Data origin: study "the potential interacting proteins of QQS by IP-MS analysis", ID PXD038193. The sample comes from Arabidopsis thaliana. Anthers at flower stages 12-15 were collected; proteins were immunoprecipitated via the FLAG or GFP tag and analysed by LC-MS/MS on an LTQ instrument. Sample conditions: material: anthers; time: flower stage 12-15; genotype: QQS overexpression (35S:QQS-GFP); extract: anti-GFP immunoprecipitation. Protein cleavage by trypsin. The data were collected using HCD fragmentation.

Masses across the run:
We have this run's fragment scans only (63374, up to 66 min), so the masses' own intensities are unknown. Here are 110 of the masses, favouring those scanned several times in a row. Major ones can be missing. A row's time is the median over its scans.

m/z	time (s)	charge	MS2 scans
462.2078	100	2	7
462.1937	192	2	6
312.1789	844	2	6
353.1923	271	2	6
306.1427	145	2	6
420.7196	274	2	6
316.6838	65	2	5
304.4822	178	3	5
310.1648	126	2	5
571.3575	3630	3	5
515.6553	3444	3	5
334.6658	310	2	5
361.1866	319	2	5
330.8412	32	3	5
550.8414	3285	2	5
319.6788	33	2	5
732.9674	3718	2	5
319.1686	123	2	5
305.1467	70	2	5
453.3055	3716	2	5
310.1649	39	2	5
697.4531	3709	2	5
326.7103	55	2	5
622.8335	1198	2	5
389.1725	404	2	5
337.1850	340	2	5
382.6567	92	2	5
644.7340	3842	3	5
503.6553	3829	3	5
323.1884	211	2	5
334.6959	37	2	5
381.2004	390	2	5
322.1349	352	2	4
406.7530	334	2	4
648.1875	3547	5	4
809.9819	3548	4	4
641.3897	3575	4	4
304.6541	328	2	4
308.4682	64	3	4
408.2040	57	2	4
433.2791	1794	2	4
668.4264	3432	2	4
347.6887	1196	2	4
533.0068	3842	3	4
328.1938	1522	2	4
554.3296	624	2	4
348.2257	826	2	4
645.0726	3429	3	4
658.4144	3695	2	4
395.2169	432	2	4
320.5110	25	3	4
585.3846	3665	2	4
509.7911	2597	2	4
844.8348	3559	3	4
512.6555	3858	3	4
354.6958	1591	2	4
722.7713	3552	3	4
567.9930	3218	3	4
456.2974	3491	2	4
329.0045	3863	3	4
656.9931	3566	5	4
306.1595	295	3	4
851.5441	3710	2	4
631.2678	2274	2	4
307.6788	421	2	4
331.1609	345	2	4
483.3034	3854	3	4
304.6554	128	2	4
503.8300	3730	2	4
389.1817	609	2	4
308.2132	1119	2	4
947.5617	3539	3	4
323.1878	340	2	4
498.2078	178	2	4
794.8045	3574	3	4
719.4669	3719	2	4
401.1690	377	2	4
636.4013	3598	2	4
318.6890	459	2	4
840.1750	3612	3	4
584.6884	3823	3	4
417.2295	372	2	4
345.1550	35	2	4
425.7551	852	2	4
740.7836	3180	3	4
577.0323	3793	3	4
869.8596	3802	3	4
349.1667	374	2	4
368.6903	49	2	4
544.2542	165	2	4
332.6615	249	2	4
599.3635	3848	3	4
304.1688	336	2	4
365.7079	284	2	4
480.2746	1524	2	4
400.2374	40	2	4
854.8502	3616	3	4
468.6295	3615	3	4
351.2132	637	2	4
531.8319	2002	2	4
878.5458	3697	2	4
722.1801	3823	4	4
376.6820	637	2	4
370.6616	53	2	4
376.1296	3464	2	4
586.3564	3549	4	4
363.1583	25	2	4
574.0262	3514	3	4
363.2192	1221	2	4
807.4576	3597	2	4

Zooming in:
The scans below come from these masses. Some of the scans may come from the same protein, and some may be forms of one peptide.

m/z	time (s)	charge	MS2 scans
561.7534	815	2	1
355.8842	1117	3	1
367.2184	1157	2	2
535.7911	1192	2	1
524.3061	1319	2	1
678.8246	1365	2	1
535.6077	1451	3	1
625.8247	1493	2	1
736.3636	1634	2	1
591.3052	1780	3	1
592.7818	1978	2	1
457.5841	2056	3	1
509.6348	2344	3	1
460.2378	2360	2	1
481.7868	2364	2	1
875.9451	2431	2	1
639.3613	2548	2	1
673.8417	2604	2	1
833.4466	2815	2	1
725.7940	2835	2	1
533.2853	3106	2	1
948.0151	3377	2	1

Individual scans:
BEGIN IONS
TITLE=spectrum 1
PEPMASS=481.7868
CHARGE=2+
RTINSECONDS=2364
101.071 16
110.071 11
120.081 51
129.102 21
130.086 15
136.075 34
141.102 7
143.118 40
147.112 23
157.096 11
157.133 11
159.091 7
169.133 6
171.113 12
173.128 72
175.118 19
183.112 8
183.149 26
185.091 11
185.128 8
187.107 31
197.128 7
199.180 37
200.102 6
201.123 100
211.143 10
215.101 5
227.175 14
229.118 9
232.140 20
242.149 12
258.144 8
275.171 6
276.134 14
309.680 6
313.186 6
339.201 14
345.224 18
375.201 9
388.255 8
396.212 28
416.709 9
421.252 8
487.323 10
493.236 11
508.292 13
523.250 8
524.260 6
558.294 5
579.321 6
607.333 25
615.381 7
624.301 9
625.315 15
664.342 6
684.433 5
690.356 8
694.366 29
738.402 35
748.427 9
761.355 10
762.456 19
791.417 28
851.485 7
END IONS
Putative peptide: SLFQVLQK, probability 95%
Fragment ions:
| m/z | ion |
|---|---|
| 201.123 | b2+ |
| 173.128 | a2+ |
| 120.081 | immonium F |
| 147.112 | y1+ |
| 129.102 | y1-H2O+ |
| 762.456 | y6+ |
| 101.071 | immonium Q |
| 130.086 | y1-NH3+ |
| 487.323 | y4+ |
| 375.201 | int FQV |
| 388.255 | y3+ |
| 183.112 | b2-H2O+ |
| 258.144 | y2-NH3+ |
| 615.381 | y5+ |
| 275.171 | y2+ |
| 558.294 | b5-NH3+ |

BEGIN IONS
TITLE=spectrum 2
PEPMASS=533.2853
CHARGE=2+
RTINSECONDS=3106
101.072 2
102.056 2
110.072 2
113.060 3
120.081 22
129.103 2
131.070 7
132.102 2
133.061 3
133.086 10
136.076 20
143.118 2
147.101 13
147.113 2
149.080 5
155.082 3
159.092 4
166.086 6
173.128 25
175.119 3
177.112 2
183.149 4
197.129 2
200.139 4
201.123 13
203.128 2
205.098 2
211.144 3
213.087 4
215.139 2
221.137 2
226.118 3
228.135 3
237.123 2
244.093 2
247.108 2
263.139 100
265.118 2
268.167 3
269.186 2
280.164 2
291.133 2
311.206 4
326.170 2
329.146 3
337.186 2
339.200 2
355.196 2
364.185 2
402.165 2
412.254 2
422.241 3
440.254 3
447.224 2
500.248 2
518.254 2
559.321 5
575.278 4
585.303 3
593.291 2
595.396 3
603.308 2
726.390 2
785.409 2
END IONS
Putative peptide: SLYTAGPLPF, probability 98%
Fragment ions:
| m/z | ion |
|---|---|
| 263.139 | y2+ |
| 173.128 | a2+ |
| 120.081 | immonium F |
| 136.076 | immonium Y |
| 201.123 | b2+ |
| 166.086 | y1+ |
| 183.149 | int PL-CO |
| 575.278 | b6-H2O+ |
| 226.118 | int AGP |
| 155.082 | int GP |
| 268.167 | int GPL |
| 211.144 | int PL |
| 518.254 | b5-H2O+ |
| 265.118 | int YT |
| 247.108 | int YT-H2O |
| 593.291 | b6+ |
| 447.224 | b4-H2O+ |
| 339.200 | int AGPL |
| 364.185 | b3+ |
| 237.123 | int YT-CO |

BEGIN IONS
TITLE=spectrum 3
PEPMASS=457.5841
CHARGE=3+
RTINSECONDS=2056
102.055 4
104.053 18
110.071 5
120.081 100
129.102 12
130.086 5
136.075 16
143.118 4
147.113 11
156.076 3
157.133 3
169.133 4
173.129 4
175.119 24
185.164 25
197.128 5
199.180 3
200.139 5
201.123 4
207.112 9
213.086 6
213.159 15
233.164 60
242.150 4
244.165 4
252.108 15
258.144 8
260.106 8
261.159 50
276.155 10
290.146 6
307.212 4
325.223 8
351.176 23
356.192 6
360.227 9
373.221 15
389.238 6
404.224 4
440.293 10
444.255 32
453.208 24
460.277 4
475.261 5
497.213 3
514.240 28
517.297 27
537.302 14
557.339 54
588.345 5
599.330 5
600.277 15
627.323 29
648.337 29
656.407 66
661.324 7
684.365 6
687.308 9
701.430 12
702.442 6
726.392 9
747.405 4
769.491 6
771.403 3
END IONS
Putative peptide: NLGQLAIGEASAAR, probability 90%
Fragment ions:
| m/z | ion |
|---|---|
| 175.119 | y1+ |
| 661.324 | y7+ |
| 200.139 | a2+ |
| 475.261 | y5+ |
| 404.224 | y4+ |
| 102.055 | immonium E |
Further peaks fit a co-eluting peptide: NHVYLVMGAIEK/3 at m/z 458.58, with y1+ 147.113, b2+ 252.108, y2+ 276.155, b3+ 351.176, y3+ 389.238, y4+ 460.277, b4+ 514.240, y5+ 517.297, b5+ 627.323, y6+ 648.337, b6+ 726.392, y7+ 747.405

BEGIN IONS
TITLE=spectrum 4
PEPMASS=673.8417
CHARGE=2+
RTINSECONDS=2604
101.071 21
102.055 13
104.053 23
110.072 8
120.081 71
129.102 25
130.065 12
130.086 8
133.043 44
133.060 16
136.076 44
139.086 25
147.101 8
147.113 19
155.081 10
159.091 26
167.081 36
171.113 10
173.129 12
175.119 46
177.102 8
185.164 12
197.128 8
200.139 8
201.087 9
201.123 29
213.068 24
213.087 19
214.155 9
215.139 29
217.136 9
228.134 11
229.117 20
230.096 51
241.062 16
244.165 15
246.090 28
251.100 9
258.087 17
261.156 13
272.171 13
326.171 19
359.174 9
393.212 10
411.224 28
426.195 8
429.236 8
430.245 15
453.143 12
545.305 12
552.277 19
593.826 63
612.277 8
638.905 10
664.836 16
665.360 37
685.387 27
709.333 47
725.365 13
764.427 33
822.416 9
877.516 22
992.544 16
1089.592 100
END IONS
Putative peptide: C[Carbamidomethyl]PPDIVLYVDR, probability 99%
Fragment ions:
| m/z | ion |
|---|---|
| 1089.592 | y9+ |
| 593.826 | y10++ |
| 230.096 | a2+ |
| 175.119 | y1+ |
| 133.043 | a1+ |
| 136.076 | immonium Y |
| 665.360 | y5+ |
| 764.427 | y6+ |
| 877.516 | y7+ |
| 552.277 | y4+ |
| 326.171 | int PDI |
| 258.087 | b2+ |
| 664.836 | precursor-H2O++ |
| 992.544 | y8+ |
| 545.305 | y9++ |

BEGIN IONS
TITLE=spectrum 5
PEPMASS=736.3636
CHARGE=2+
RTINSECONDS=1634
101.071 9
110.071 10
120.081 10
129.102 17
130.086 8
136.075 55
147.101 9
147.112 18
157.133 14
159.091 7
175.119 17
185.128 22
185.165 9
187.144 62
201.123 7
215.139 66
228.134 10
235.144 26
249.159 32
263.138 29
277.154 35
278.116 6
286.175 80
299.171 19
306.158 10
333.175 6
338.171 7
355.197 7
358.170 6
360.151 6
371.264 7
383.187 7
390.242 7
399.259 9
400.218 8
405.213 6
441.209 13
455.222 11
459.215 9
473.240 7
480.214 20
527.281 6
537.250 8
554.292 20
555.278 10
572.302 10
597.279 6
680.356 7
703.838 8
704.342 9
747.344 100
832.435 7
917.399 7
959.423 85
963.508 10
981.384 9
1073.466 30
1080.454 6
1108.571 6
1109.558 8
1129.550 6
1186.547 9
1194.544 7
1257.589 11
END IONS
Putative peptide: TIALNPDPNTEMR, probability 99%
Fragment ions:
| m/z | ion |
|---|---|
| 747.344 | y6+ |
| 959.423 | y8+ |
| 286.175 | b3+ |
| 215.139 | b2+ |
| 187.144 | a2+ |
| 1073.466 | y9+ |
| 185.128 | int IA |
| 480.214 | y8++ |
| 299.171 | int ALN |
| 175.119 | y1+ |
| 157.133 | int IA-CO |
| 1257.589 | y11+ |
| 228.134 | int LN |
| 306.158 | y2+ |
| 399.259 | b4+ |
| 1186.547 | y10+ |
| 371.264 | a4+ |

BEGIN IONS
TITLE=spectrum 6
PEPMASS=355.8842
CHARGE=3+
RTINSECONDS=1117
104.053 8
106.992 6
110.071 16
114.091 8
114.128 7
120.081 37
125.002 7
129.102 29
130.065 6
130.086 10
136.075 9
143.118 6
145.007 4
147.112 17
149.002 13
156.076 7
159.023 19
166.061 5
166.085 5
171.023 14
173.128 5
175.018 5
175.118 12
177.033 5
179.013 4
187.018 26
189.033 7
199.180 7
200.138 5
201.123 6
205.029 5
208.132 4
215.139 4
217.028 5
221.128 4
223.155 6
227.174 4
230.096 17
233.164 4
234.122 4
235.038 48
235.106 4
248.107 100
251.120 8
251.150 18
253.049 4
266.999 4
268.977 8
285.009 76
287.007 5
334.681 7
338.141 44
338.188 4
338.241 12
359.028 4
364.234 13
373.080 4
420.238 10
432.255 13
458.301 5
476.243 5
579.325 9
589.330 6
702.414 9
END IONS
Putative peptide: LLHIINNTK, probability 70% / LHLLNNLTK, probability 15%
Different peptides fit this precursor.
Fragment ions, taking the likeliest candidate:
| m/z | ion |
|---|---|
| 129.102 | y1-H2O+ |
| 147.112 | y1+ |
| 110.071 | immonium H |
| 364.234 | b3+ |
| 130.086 | y1-NH3+ |
| 420.238 | y7++ |
| 702.414 | y6+ |
| 199.180 | a2+ |
| 589.330 | y5+ |
| 476.243 | y4+ |
| 227.174 | b2+ |

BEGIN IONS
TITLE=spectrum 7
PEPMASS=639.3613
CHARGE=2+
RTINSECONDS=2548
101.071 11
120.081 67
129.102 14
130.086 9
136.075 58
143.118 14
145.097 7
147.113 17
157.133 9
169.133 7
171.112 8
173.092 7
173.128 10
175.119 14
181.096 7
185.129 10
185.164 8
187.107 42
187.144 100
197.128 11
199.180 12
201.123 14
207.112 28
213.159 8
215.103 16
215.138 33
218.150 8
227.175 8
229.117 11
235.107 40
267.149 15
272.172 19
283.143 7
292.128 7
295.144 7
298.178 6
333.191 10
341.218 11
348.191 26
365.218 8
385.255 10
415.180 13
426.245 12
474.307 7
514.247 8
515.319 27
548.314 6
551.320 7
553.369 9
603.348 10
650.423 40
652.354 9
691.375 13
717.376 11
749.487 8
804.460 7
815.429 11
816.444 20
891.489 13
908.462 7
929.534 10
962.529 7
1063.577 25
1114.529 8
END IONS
Putative peptide: TITASLGTSIWK, probability 99%
Fragment ions:
| m/z | ion |
|---|---|
| 187.144 | a2+ |
| 215.138 | b2+ |
| 1063.577 | y10+ |
| 147.113 | y1+ |
| 129.102 | y1-H2O+ |
| 891.489 | y8+ |
| 691.375 | y6+ |
| 197.128 | b2-H2O+ |
| 333.191 | y2+ |
| 130.086 | y1-NH3+ |
| 962.529 | y9+ |
| 804.460 | y7+ |
| 298.178 | b3-H2O+ |

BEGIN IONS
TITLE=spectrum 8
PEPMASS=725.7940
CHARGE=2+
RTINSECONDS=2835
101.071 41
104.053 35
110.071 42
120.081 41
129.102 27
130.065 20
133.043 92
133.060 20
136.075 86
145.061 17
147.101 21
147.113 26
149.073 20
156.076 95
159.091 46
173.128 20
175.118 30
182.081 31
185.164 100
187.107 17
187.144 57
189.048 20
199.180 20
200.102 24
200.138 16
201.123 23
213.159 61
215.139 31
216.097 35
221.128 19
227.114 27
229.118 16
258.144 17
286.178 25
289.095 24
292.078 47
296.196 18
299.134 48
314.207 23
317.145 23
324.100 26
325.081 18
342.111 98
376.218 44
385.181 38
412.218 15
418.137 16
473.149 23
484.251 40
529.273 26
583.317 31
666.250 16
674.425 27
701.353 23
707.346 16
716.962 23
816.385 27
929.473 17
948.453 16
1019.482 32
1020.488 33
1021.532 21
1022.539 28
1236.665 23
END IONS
Putative peptide: TFC[Carbamidomethyl]QELAQMC[Carbamidomethyl]Y, probability 65% / something unlisted, probability 35%
Fragment ions:
| m/z | ion |
|---|---|
| 342.111 | y2+ |
| 133.043 | immonium C(cam) |
| 136.075 | immonium Y |
| 101.071 | immonium Q |
| 120.081 | immonium F |
| 104.053 | immonium M |
| 182.081 | y1+ |
| 324.100 | y2-H2O+ |
| 473.149 | y3+ |
| 221.128 | a2+ |
| 666.250 | b5+ |

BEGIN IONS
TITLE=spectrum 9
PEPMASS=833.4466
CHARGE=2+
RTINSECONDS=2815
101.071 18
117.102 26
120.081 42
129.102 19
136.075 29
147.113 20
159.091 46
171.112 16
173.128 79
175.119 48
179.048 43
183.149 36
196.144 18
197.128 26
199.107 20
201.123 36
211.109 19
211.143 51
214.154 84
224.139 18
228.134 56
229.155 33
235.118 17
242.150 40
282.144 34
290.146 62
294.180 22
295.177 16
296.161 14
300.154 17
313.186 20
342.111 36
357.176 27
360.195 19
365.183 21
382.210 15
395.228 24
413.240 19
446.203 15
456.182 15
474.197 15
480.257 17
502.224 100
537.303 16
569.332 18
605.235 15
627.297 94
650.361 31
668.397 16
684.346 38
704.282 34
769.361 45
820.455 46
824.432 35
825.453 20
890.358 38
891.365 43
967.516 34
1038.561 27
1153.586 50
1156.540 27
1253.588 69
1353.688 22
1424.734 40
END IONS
Putative peptide: QIASIDAFGLSTTSVR, probability 90%
Fragment ions:
| m/z | ion |
|---|---|
| 214.154 | a2+ |
| 1153.586 | y11+ |
| 175.119 | y1+ |
| 820.455 | y8+ |
| 120.081 | immonium F |
| 242.150 | b2+ |
| 1424.734 | y14+ |
| 824.432 | precursor-H2O++ |
| 967.516 | y9+ |
| 1038.561 | y10+ |
| 1353.688 | y13+ |
| 313.186 | b3+ |
| 101.071 | a1+ |
| 224.139 | b2-H2O+ |
| 300.154 | int IDA |
| 295.177 | b3-H2O+ |
| 382.210 | b4-H2O+ |
| 296.161 | b3-NH3+ |

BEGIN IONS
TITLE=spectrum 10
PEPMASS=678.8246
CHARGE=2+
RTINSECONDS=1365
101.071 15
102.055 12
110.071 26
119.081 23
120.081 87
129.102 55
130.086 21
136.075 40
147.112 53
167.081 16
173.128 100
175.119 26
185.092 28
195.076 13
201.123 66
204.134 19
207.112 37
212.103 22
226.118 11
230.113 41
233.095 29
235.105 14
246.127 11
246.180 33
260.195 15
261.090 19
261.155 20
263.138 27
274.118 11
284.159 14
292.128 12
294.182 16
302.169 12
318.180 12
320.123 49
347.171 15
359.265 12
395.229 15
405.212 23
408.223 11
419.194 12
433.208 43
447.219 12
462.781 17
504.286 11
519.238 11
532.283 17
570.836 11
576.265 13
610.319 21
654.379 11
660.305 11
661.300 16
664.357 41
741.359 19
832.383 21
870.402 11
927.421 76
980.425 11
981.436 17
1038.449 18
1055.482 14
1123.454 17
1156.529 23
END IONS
Putative peptide: SLTQGEMSQTFK, probability 99%
Fragment ions:
| m/z | ion |
|---|---|
| 173.128 | a2+ |
| 120.081 | immonium F |
| 927.421 | y8+ |
| 201.123 | b2+ |
| 129.102 | y1-H2O+ |
| 147.112 | y1+ |
| 1156.529 | y10+ |
| 610.319 | y5+ |
| 130.086 | y1-NH3+ |
| 741.359 | y6+ |
| 1038.449 | y9-NH3+ |
| 294.182 | y2+ |
| 101.071 | immonium Q |
| 395.229 | y3+ |
| 1055.482 | y9+ |
| 284.159 | b3-H2O+ |
| 302.169 | b3+ |
| 102.055 | immonium E |
| 519.238 | y9-H2O++ |
| 870.402 | y7+ |

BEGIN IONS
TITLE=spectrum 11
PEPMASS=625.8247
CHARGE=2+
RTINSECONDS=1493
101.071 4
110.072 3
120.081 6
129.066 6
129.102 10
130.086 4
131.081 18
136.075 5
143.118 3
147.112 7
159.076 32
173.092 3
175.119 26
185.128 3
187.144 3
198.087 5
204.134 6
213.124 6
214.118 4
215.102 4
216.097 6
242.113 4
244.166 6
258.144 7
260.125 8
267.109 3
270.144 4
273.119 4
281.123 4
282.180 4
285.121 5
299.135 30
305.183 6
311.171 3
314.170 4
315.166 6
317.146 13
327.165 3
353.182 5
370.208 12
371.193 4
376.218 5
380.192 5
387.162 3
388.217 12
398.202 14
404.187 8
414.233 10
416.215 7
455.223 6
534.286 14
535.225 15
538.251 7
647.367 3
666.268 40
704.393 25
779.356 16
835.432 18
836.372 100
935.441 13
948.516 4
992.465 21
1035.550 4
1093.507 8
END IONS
Putative peptide: AGSSLMGIGTATGK, probability 99%
Fragment ions:
| m/z | ion |
|---|---|
| 704.393 | y8+ |
| 835.432 | y9+ |
| 398.202 | b5-H2O+ |
| 534.286 | y6+ |
| 388.217 | a5+ |
| 129.102 | y1-H2O+ |
| 147.112 | y1+ |
| 416.215 | b5+ |
| 204.134 | y2+ |
| 305.183 | y3+ |
| 216.097 | b3+ |
| 129.066 | b2+ |
| 198.087 | b3-H2O+ |
| 285.121 | b4-H2O+ |
| 376.218 | y4+ |
| 948.516 | y10+ |
| 101.071 | a2+ |
| 1035.550 | y11+ |
| 130.086 | y1-NH3+ |
| 647.367 | y7+ |

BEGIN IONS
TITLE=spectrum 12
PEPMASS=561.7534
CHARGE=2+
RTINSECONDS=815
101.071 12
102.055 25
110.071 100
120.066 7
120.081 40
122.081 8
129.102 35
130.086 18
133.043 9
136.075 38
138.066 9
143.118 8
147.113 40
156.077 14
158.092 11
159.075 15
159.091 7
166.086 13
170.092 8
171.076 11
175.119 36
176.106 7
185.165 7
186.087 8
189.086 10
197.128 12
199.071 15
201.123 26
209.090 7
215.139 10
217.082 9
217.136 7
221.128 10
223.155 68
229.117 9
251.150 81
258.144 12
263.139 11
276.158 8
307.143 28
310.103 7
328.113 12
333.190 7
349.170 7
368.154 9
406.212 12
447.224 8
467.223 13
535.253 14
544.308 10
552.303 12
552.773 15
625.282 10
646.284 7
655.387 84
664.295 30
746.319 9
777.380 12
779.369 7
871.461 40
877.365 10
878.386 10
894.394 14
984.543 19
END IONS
Putative peptide: ESEIEEVC[Carbamidomethyl]K, probability 99%
Fragment ions:
| m/z | ion |
|---|---|
| 147.113 | y1+ |
| 129.102 | y1-H2O+ |
| 664.295 | y5+ |
| 307.143 | y2+ |
| 102.055 | a1+ |
| 130.086 | y1-NH3+ |
| 199.071 | b2-H2O+ |
| 535.253 | y4+ |
| 328.113 | b3-H2O+ |
| 777.380 | y6+ |
| 406.212 | y3+ |
| 189.086 | a2+ |
| 133.043 | immonium C(cam) |
| 217.082 | b2+ |
| 646.284 | y5-H2O+ |
Further peaks fit a co-eluting peptide: HLTDPNVAVR/2 at m/z 561.31, with y1+ 175.119, b2+ 251.150, b4+ 467.223, y6+ 655.387, y8+ 871.461, y9+ 984.543

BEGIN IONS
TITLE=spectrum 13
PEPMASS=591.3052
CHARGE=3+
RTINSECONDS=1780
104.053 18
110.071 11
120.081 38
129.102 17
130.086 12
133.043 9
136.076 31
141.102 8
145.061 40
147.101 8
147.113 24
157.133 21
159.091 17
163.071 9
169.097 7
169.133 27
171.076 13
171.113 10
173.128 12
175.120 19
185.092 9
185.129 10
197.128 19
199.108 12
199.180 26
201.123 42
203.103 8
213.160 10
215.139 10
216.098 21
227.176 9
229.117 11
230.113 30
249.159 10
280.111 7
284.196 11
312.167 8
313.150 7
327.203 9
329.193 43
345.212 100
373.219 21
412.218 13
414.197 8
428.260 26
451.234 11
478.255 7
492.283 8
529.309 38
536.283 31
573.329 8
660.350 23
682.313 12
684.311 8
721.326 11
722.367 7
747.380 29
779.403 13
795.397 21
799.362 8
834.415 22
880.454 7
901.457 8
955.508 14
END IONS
Putative peptide: DITSHAGLPTGSVYPTR, probability 99%
Fragment ions:
| m/z | ion |
|---|---|
| 201.123 | a2+ |
| 536.283 | y4+ |
| 136.076 | immonium Y |
| 795.397 | b8+ |
| 373.219 | y3+ |
| 175.120 | y1+ |
| 779.403 | y7+ |
| 682.313 | b7+ |
| 110.071 | immonium H |
| 229.117 | b2+ |
| 313.150 | b6++ |
| 880.454 | y8+ |

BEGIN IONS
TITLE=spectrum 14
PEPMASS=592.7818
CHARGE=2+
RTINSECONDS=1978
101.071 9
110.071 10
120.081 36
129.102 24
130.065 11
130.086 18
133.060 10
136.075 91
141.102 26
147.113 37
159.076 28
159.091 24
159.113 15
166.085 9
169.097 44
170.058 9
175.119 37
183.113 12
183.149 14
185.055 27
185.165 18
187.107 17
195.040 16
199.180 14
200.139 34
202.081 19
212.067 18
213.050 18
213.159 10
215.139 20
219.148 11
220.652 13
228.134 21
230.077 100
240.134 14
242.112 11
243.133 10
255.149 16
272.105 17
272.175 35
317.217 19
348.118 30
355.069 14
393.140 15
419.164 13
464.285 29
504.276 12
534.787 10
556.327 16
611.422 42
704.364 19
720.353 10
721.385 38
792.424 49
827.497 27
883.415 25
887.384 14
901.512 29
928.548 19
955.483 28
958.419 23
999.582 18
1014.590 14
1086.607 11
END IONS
Putative peptide: DNYAQEFGIK, probability 99%
Fragment ions:
| m/z | ion |
|---|---|
| 230.077 | b2+ |
| 136.075 | immonium Y |
| 792.424 | y7+ |
| 721.385 | y6+ |
| 147.113 | y1+ |
| 120.081 | immonium F |
| 464.285 | y4+ |
| 955.483 | y8+ |
| 129.102 | y1-H2O+ |
| 317.217 | y3+ |
| 202.081 | a2+ |
| 704.364 | y6-NH3+ |
| 213.050 | b2-NH3+ |
| 130.086 | y1-NH3+ |
| 212.067 | b2-H2O+ |
| 393.140 | b3+ |
| 101.071 | immonium Q |

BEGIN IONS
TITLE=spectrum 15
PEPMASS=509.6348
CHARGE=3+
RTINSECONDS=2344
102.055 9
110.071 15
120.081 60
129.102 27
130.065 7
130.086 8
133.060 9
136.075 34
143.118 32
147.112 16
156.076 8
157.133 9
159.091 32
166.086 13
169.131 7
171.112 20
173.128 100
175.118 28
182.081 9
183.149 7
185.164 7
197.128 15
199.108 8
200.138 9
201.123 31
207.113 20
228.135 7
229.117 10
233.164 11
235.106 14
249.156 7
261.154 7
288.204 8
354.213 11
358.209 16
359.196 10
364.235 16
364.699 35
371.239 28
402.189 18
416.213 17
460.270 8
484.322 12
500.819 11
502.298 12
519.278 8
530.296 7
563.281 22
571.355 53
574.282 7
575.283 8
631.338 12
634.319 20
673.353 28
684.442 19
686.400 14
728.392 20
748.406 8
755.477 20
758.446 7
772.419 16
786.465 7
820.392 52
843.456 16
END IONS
Putative peptide: KGETGTVVAISLPVR, probability 99%
Fragment ions:
| m/z | ion |
|---|---|
| 571.355 | y5+ |
| 673.353 | b7+ |
| 175.118 | y1+ |
| 371.239 | y3+ |
| 755.477 | y7+ |
| 684.442 | y6+ |
| 416.213 | b4+ |
| 843.456 | b9+ |
| 772.419 | b8+ |
| 484.322 | y4+ |
| 354.213 | y3-NH3+ |
| 102.055 | immonium E |
| 574.282 | b6+ |

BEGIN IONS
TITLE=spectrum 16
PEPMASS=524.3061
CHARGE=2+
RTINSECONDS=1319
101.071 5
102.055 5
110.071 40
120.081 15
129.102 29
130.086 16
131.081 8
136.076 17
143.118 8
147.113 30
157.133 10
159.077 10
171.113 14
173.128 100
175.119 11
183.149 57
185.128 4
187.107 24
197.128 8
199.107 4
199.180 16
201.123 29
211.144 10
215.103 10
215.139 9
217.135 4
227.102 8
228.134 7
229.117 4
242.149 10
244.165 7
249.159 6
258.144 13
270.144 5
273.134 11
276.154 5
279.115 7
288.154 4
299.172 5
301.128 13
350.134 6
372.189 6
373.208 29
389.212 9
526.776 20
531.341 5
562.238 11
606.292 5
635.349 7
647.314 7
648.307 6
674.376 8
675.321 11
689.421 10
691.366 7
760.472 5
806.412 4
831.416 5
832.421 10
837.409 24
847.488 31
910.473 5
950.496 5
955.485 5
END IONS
Putative peptide: SISASATAVIK, probability 80% / something unlisted, probability 20%
Fragment ions:
| m/z | ion |
|---|---|
| 173.128 | a2+ |
| 847.488 | y9+ |
| 147.113 | y1+ |
| 129.102 | y1-H2O+ |
| 201.123 | b2+ |
| 130.086 | y1-NH3+ |
| 689.421 | y7+ |
| 270.144 | b3-H2O+ |
| 288.154 | b3+ |

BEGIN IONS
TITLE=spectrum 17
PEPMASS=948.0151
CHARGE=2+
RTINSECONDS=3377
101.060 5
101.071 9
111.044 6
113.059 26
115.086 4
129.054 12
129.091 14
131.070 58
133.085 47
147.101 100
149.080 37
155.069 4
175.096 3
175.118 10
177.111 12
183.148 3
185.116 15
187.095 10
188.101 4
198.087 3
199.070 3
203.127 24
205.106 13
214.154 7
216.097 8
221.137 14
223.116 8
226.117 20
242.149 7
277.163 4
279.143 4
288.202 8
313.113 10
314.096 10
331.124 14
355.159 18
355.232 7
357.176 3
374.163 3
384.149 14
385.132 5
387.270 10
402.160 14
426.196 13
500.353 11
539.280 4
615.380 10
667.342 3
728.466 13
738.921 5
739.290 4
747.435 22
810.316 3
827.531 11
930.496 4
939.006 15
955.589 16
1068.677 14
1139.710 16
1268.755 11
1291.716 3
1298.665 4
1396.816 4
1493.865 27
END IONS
Putative peptide: QSDAPQEALQVLDIVLR, probability 99%
Fragment ions:
| m/z | ion |
|---|---|
| 1493.865 | y13+ |
| 747.435 | y13++ |
| 355.159 | int PQE |
| 955.589 | y8+ |
| 1139.710 | y10+ |
| 939.006 | precursor-H2O++ |
| 384.149 | b4-H2O+ |
| 331.124 | b3+ |
| 1068.677 | y9+ |
| 402.160 | b4+ |
| 728.466 | y6+ |
| 426.196 | int APQE |
| 827.531 | y7+ |
| 500.353 | y4+ |
| 1268.755 | y11+ |
| 615.380 | y5+ |
| 313.113 | b3-H2O+ |
| 387.270 | y3+ |
| 175.118 | y1+ |
| 314.096 | b3-NH3+ |
| 101.071 | a1+ |
| 216.097 | b2+ |
| 288.202 | y2+ |
| 385.132 | b4-NH3+ |
| 738.921 | y13-NH3++ |
| 539.280 | int PQEAL |
| 188.101 | a2+ |
| 739.290 | b7-NH3+ |
| 1396.816 | y12+ |
| 667.342 | int PQEALQ |
| 198.087 | b2-H2O+ |
| 374.163 | a4+ |
| 810.316 | b8-NH3+ |
| 199.070 | b2-NH3+ |

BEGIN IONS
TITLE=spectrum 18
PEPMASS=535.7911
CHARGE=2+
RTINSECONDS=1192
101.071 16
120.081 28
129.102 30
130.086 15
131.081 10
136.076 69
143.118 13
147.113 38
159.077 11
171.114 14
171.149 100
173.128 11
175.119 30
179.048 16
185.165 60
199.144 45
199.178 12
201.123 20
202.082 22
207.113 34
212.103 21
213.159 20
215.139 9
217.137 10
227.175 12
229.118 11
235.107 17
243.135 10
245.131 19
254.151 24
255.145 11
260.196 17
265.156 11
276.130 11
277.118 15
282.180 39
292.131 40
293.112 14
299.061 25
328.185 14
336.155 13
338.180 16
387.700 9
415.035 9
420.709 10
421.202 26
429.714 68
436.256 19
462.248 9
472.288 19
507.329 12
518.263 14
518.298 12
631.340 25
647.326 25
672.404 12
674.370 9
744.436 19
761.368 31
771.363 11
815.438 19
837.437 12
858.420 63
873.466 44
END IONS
Putative peptide: VLPNGQTWR, probability 98%
Fragment ions:
| m/z | ion |
|---|---|
| 429.714 | y7++ |
| 858.420 | y7+ |
| 185.165 | a2+ |
| 761.368 | y6+ |
| 175.119 | y1+ |
| 421.202 | y7-NH3++ |
| 647.326 | y5+ |
| 213.159 | b2+ |
| 101.071 | immonium Q |
| 420.709 | y7-H2O++ |
| 462.248 | y3+ |

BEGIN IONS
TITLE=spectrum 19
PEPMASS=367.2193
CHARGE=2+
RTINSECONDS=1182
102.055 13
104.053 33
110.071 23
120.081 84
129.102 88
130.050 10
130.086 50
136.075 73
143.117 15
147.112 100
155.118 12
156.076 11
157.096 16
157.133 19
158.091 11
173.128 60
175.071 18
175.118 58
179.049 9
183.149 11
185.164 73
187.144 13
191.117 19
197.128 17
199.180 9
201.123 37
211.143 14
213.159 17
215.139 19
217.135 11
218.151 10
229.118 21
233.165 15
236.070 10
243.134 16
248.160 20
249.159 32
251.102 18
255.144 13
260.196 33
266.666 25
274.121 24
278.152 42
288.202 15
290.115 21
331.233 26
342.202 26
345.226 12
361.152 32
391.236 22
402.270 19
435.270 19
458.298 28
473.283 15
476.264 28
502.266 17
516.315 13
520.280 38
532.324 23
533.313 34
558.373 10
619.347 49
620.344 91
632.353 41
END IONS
Putative peptide: LSMAAIK, probability 99%
Fragment ions:
| m/z | ion |
|---|---|
| 147.112 | y1+ |
| 620.344 | y6+ |
| 129.102 | y1-H2O+ |
| 173.128 | a2+ |
| 130.086 | y1-NH3+ |
| 201.123 | b2+ |
| 533.313 | y5+ |
| 104.053 | immonium M |
| 260.196 | y2+ |
| 361.152 | int SMAA |
| 331.233 | y3+ |
| 274.121 | int MAA |
| 290.115 | int SMA |
| 402.270 | y4+ |

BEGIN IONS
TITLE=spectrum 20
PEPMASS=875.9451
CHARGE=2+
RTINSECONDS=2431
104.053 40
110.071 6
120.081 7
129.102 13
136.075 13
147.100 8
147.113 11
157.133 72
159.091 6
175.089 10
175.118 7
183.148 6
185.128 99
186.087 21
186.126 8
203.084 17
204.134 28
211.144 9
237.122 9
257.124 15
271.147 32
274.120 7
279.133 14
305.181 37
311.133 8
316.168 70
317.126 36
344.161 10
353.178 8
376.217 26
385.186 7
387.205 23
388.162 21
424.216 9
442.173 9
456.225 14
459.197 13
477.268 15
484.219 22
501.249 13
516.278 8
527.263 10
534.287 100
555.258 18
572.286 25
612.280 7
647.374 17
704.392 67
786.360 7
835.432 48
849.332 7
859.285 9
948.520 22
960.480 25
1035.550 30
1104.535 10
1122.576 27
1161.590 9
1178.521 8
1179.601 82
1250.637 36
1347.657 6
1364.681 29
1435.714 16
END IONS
Against scan 11, this peptide measures about 500.24 Da heavier. Shared peaks include scan 11's y3+, y4+, y6+, y7+, y8+, y9+, y10+ and y11+.
Putative peptide: AIMANAGSSLMGIGTATGK, probability 99%
Fragment ions:
| m/z | ion |
|---|---|
| 534.287 | y6+ |
| 185.128 | b2+ |
| 1179.601 | y13+ |
| 157.133 | a2+ |
| 316.168 | b3+ |
| 704.392 | y8+ |
| 835.432 | y9+ |
| 104.053 | immonium M |
| 305.181 | y3+ |
| 1250.637 | y14+ |
| 317.126 | int MAN |
| 1035.550 | y11+ |
| 1364.681 | y15+ |
| 204.134 | y2+ |
| 1122.576 | y12+ |
| 376.217 | y4+ |
| 572.286 | b6+ |
| 387.205 | b4+ |
| 948.520 | y10+ |
| 484.219 | b5-NH3+ |
| 186.087 | int AN |
| 388.162 | int MANA |
| 555.258 | b6-NH3+ |
| 203.084 | int MA |
| 647.374 | y7+ |
| 1435.714 | y16+ |
| 477.268 | y5+ |
| 257.124 | int ANA |
| 129.102 | y1-H2O+ |
| 501.249 | b5+ |
| 147.113 | y1+ |
| 175.089 | int MA-CO |
| 1161.590 | y13-H2O+ |
| 516.278 | y6-H2O+ |
| 612.280 | b7-NH3+ |
| 1347.657 | y15-NH3+ |

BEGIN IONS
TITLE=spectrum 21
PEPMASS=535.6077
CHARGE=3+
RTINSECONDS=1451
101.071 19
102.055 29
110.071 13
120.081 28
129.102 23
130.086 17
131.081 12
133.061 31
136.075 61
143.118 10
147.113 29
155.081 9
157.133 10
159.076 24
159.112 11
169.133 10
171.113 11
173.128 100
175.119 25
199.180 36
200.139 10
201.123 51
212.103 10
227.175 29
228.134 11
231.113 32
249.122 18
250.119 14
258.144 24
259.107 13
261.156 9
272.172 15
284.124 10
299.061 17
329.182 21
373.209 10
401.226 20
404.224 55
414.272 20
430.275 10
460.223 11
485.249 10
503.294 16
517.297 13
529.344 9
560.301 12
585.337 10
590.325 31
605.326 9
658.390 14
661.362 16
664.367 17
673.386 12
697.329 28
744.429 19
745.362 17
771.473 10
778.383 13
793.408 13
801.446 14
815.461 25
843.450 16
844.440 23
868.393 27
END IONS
Putative peptide: TVQMVQADAASVGATR, probability 99%
Fragment ions:
| m/z | ion |
|---|---|
| 173.128 | a2+ |
| 404.224 | y4+ |
| 201.123 | b2+ |
| 590.325 | y6+ |
| 175.119 | y1+ |
| 258.144 | int ASV |
| 329.182 | b3+ |
| 101.071 | immonium Q |
| 661.362 | y7+ |
| 503.294 | y5+ |
| 460.223 | b4+ |
| 228.134 | int VGA |

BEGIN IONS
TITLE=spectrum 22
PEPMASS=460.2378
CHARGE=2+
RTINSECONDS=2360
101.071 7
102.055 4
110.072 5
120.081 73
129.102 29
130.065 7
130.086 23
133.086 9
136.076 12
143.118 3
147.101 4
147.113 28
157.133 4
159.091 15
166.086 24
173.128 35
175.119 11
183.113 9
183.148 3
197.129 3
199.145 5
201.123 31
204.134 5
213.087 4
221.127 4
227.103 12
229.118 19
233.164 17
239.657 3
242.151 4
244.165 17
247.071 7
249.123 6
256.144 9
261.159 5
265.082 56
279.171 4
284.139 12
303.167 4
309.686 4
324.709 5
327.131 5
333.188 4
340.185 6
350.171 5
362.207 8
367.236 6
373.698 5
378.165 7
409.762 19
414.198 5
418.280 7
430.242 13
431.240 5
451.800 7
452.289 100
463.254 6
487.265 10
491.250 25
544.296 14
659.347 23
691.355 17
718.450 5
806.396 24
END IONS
Putative peptide: IDFGPWGK, probability 90%
Fragment ions:
| m/z | ion |
|---|---|
| 120.081 | immonium F |
| 201.123 | a2+ |
| 129.102 | y1-H2O+ |
| 147.113 | y1+ |
| 130.086 | y1-NH3+ |
| 229.118 | b2+ |
| 691.355 | y6+ |
| 159.091 | immonium W |
| 487.265 | y4+ |
| 204.134 | y2+ |

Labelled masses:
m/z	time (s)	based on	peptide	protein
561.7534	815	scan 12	ESEIEEVC[Carbamidomethyl]K	SEC15B
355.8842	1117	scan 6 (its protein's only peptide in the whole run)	LLHIINNTK (uncertain)	NAD(P)-binding Rossmann-fold superfamily protein (A0A1P8B7H4), if the peptide is right (rests on one peptide)
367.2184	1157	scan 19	LSMAAIK	SEC15B
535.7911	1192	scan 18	VLPNGQTWR	TOC159
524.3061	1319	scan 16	SISASATAVIK (uncertain)	HDA15, if the peptide is right
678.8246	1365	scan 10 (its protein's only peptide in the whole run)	SLTQGEMSQTFK	TPS14 (rests on one peptide)
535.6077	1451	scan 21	TVQMVQADAASVGATR	FTSZ2-1
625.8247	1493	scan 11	AGSSLMGIGTATGK	FTSZ2-1 (or a close relative)
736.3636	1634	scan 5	TIALNPDPNTEMR	CHAT
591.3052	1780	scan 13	DITSHAGLPTGSVYPTR	MCM3
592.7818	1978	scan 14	DNYAQEFGIK	AGO1
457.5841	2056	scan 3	NLGQLAIGEASAAR	SEC15B
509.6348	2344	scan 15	KGETGTVVAISLPVR	CHAT
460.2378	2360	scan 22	IDFGPWGK	CHAT
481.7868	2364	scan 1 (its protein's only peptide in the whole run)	SLFQVLQK	BPG2 (rests on one peptide)
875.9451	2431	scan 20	AIMANAGSSLMGIGTATGK	FTSZ2-1 (or a close relative)
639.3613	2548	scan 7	TITASLGTSIWK	TOC159
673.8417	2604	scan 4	C[Carbamidomethyl]PPDIVLYVDR	TOC159
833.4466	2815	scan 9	QIASIDAFGLSTTSVR	TOC159
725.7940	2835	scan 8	TFC[Carbamidomethyl]QELAQMC[Carbamidomethyl]Y (uncertain)	AGO1, if the peptide is right
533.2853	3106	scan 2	SLYTAGPLPF	AGO1 (or a close relative)
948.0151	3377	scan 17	QSDAPQEALQVLDIVLR	AGO1

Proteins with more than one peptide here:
- Scans 2, 14 and 17: 3 peptides of Protein argonaute 1 (AGO1, O04379). These scans cover residues 253-262, 310-326 and 544-553 of its 1048 residues. 1 of the peptides could also come from a close relative. Scan 8 may belong here too.
- Scans 3, 12 and 19: 3 peptides of Exocyst complex component SEC15B (SEC15B, F4JHH5). These scans cover residues 68-76, 222-235 and 670-676 of its 787 residues.
- Scans 4, 7, 9 and 18: 4 peptides of Translocase of chloroplast 159, chloroplastic (TOC159, O81283). These scans cover residues 879-894, 937-947, 963-974 and 1049-1057 of its 1503 residues.
- Scans 5, 15 and 22: 3 peptides of (Z)-3-hexen-1-ol acetyltransferase (CHAT, Q9SRQ2). These scans cover residues 281-293, 388-395 and 422-436 of its 454 residues.
- Scans 11, 20 and 21: 3 peptides of Cell division protein FtsZ homolog 2-1, chloroplastic (FTSZ2-1, O82533). These scans cover residues 325-343 and 434-449 of its 478 residues. 2 of the peptides could also come from a close relative.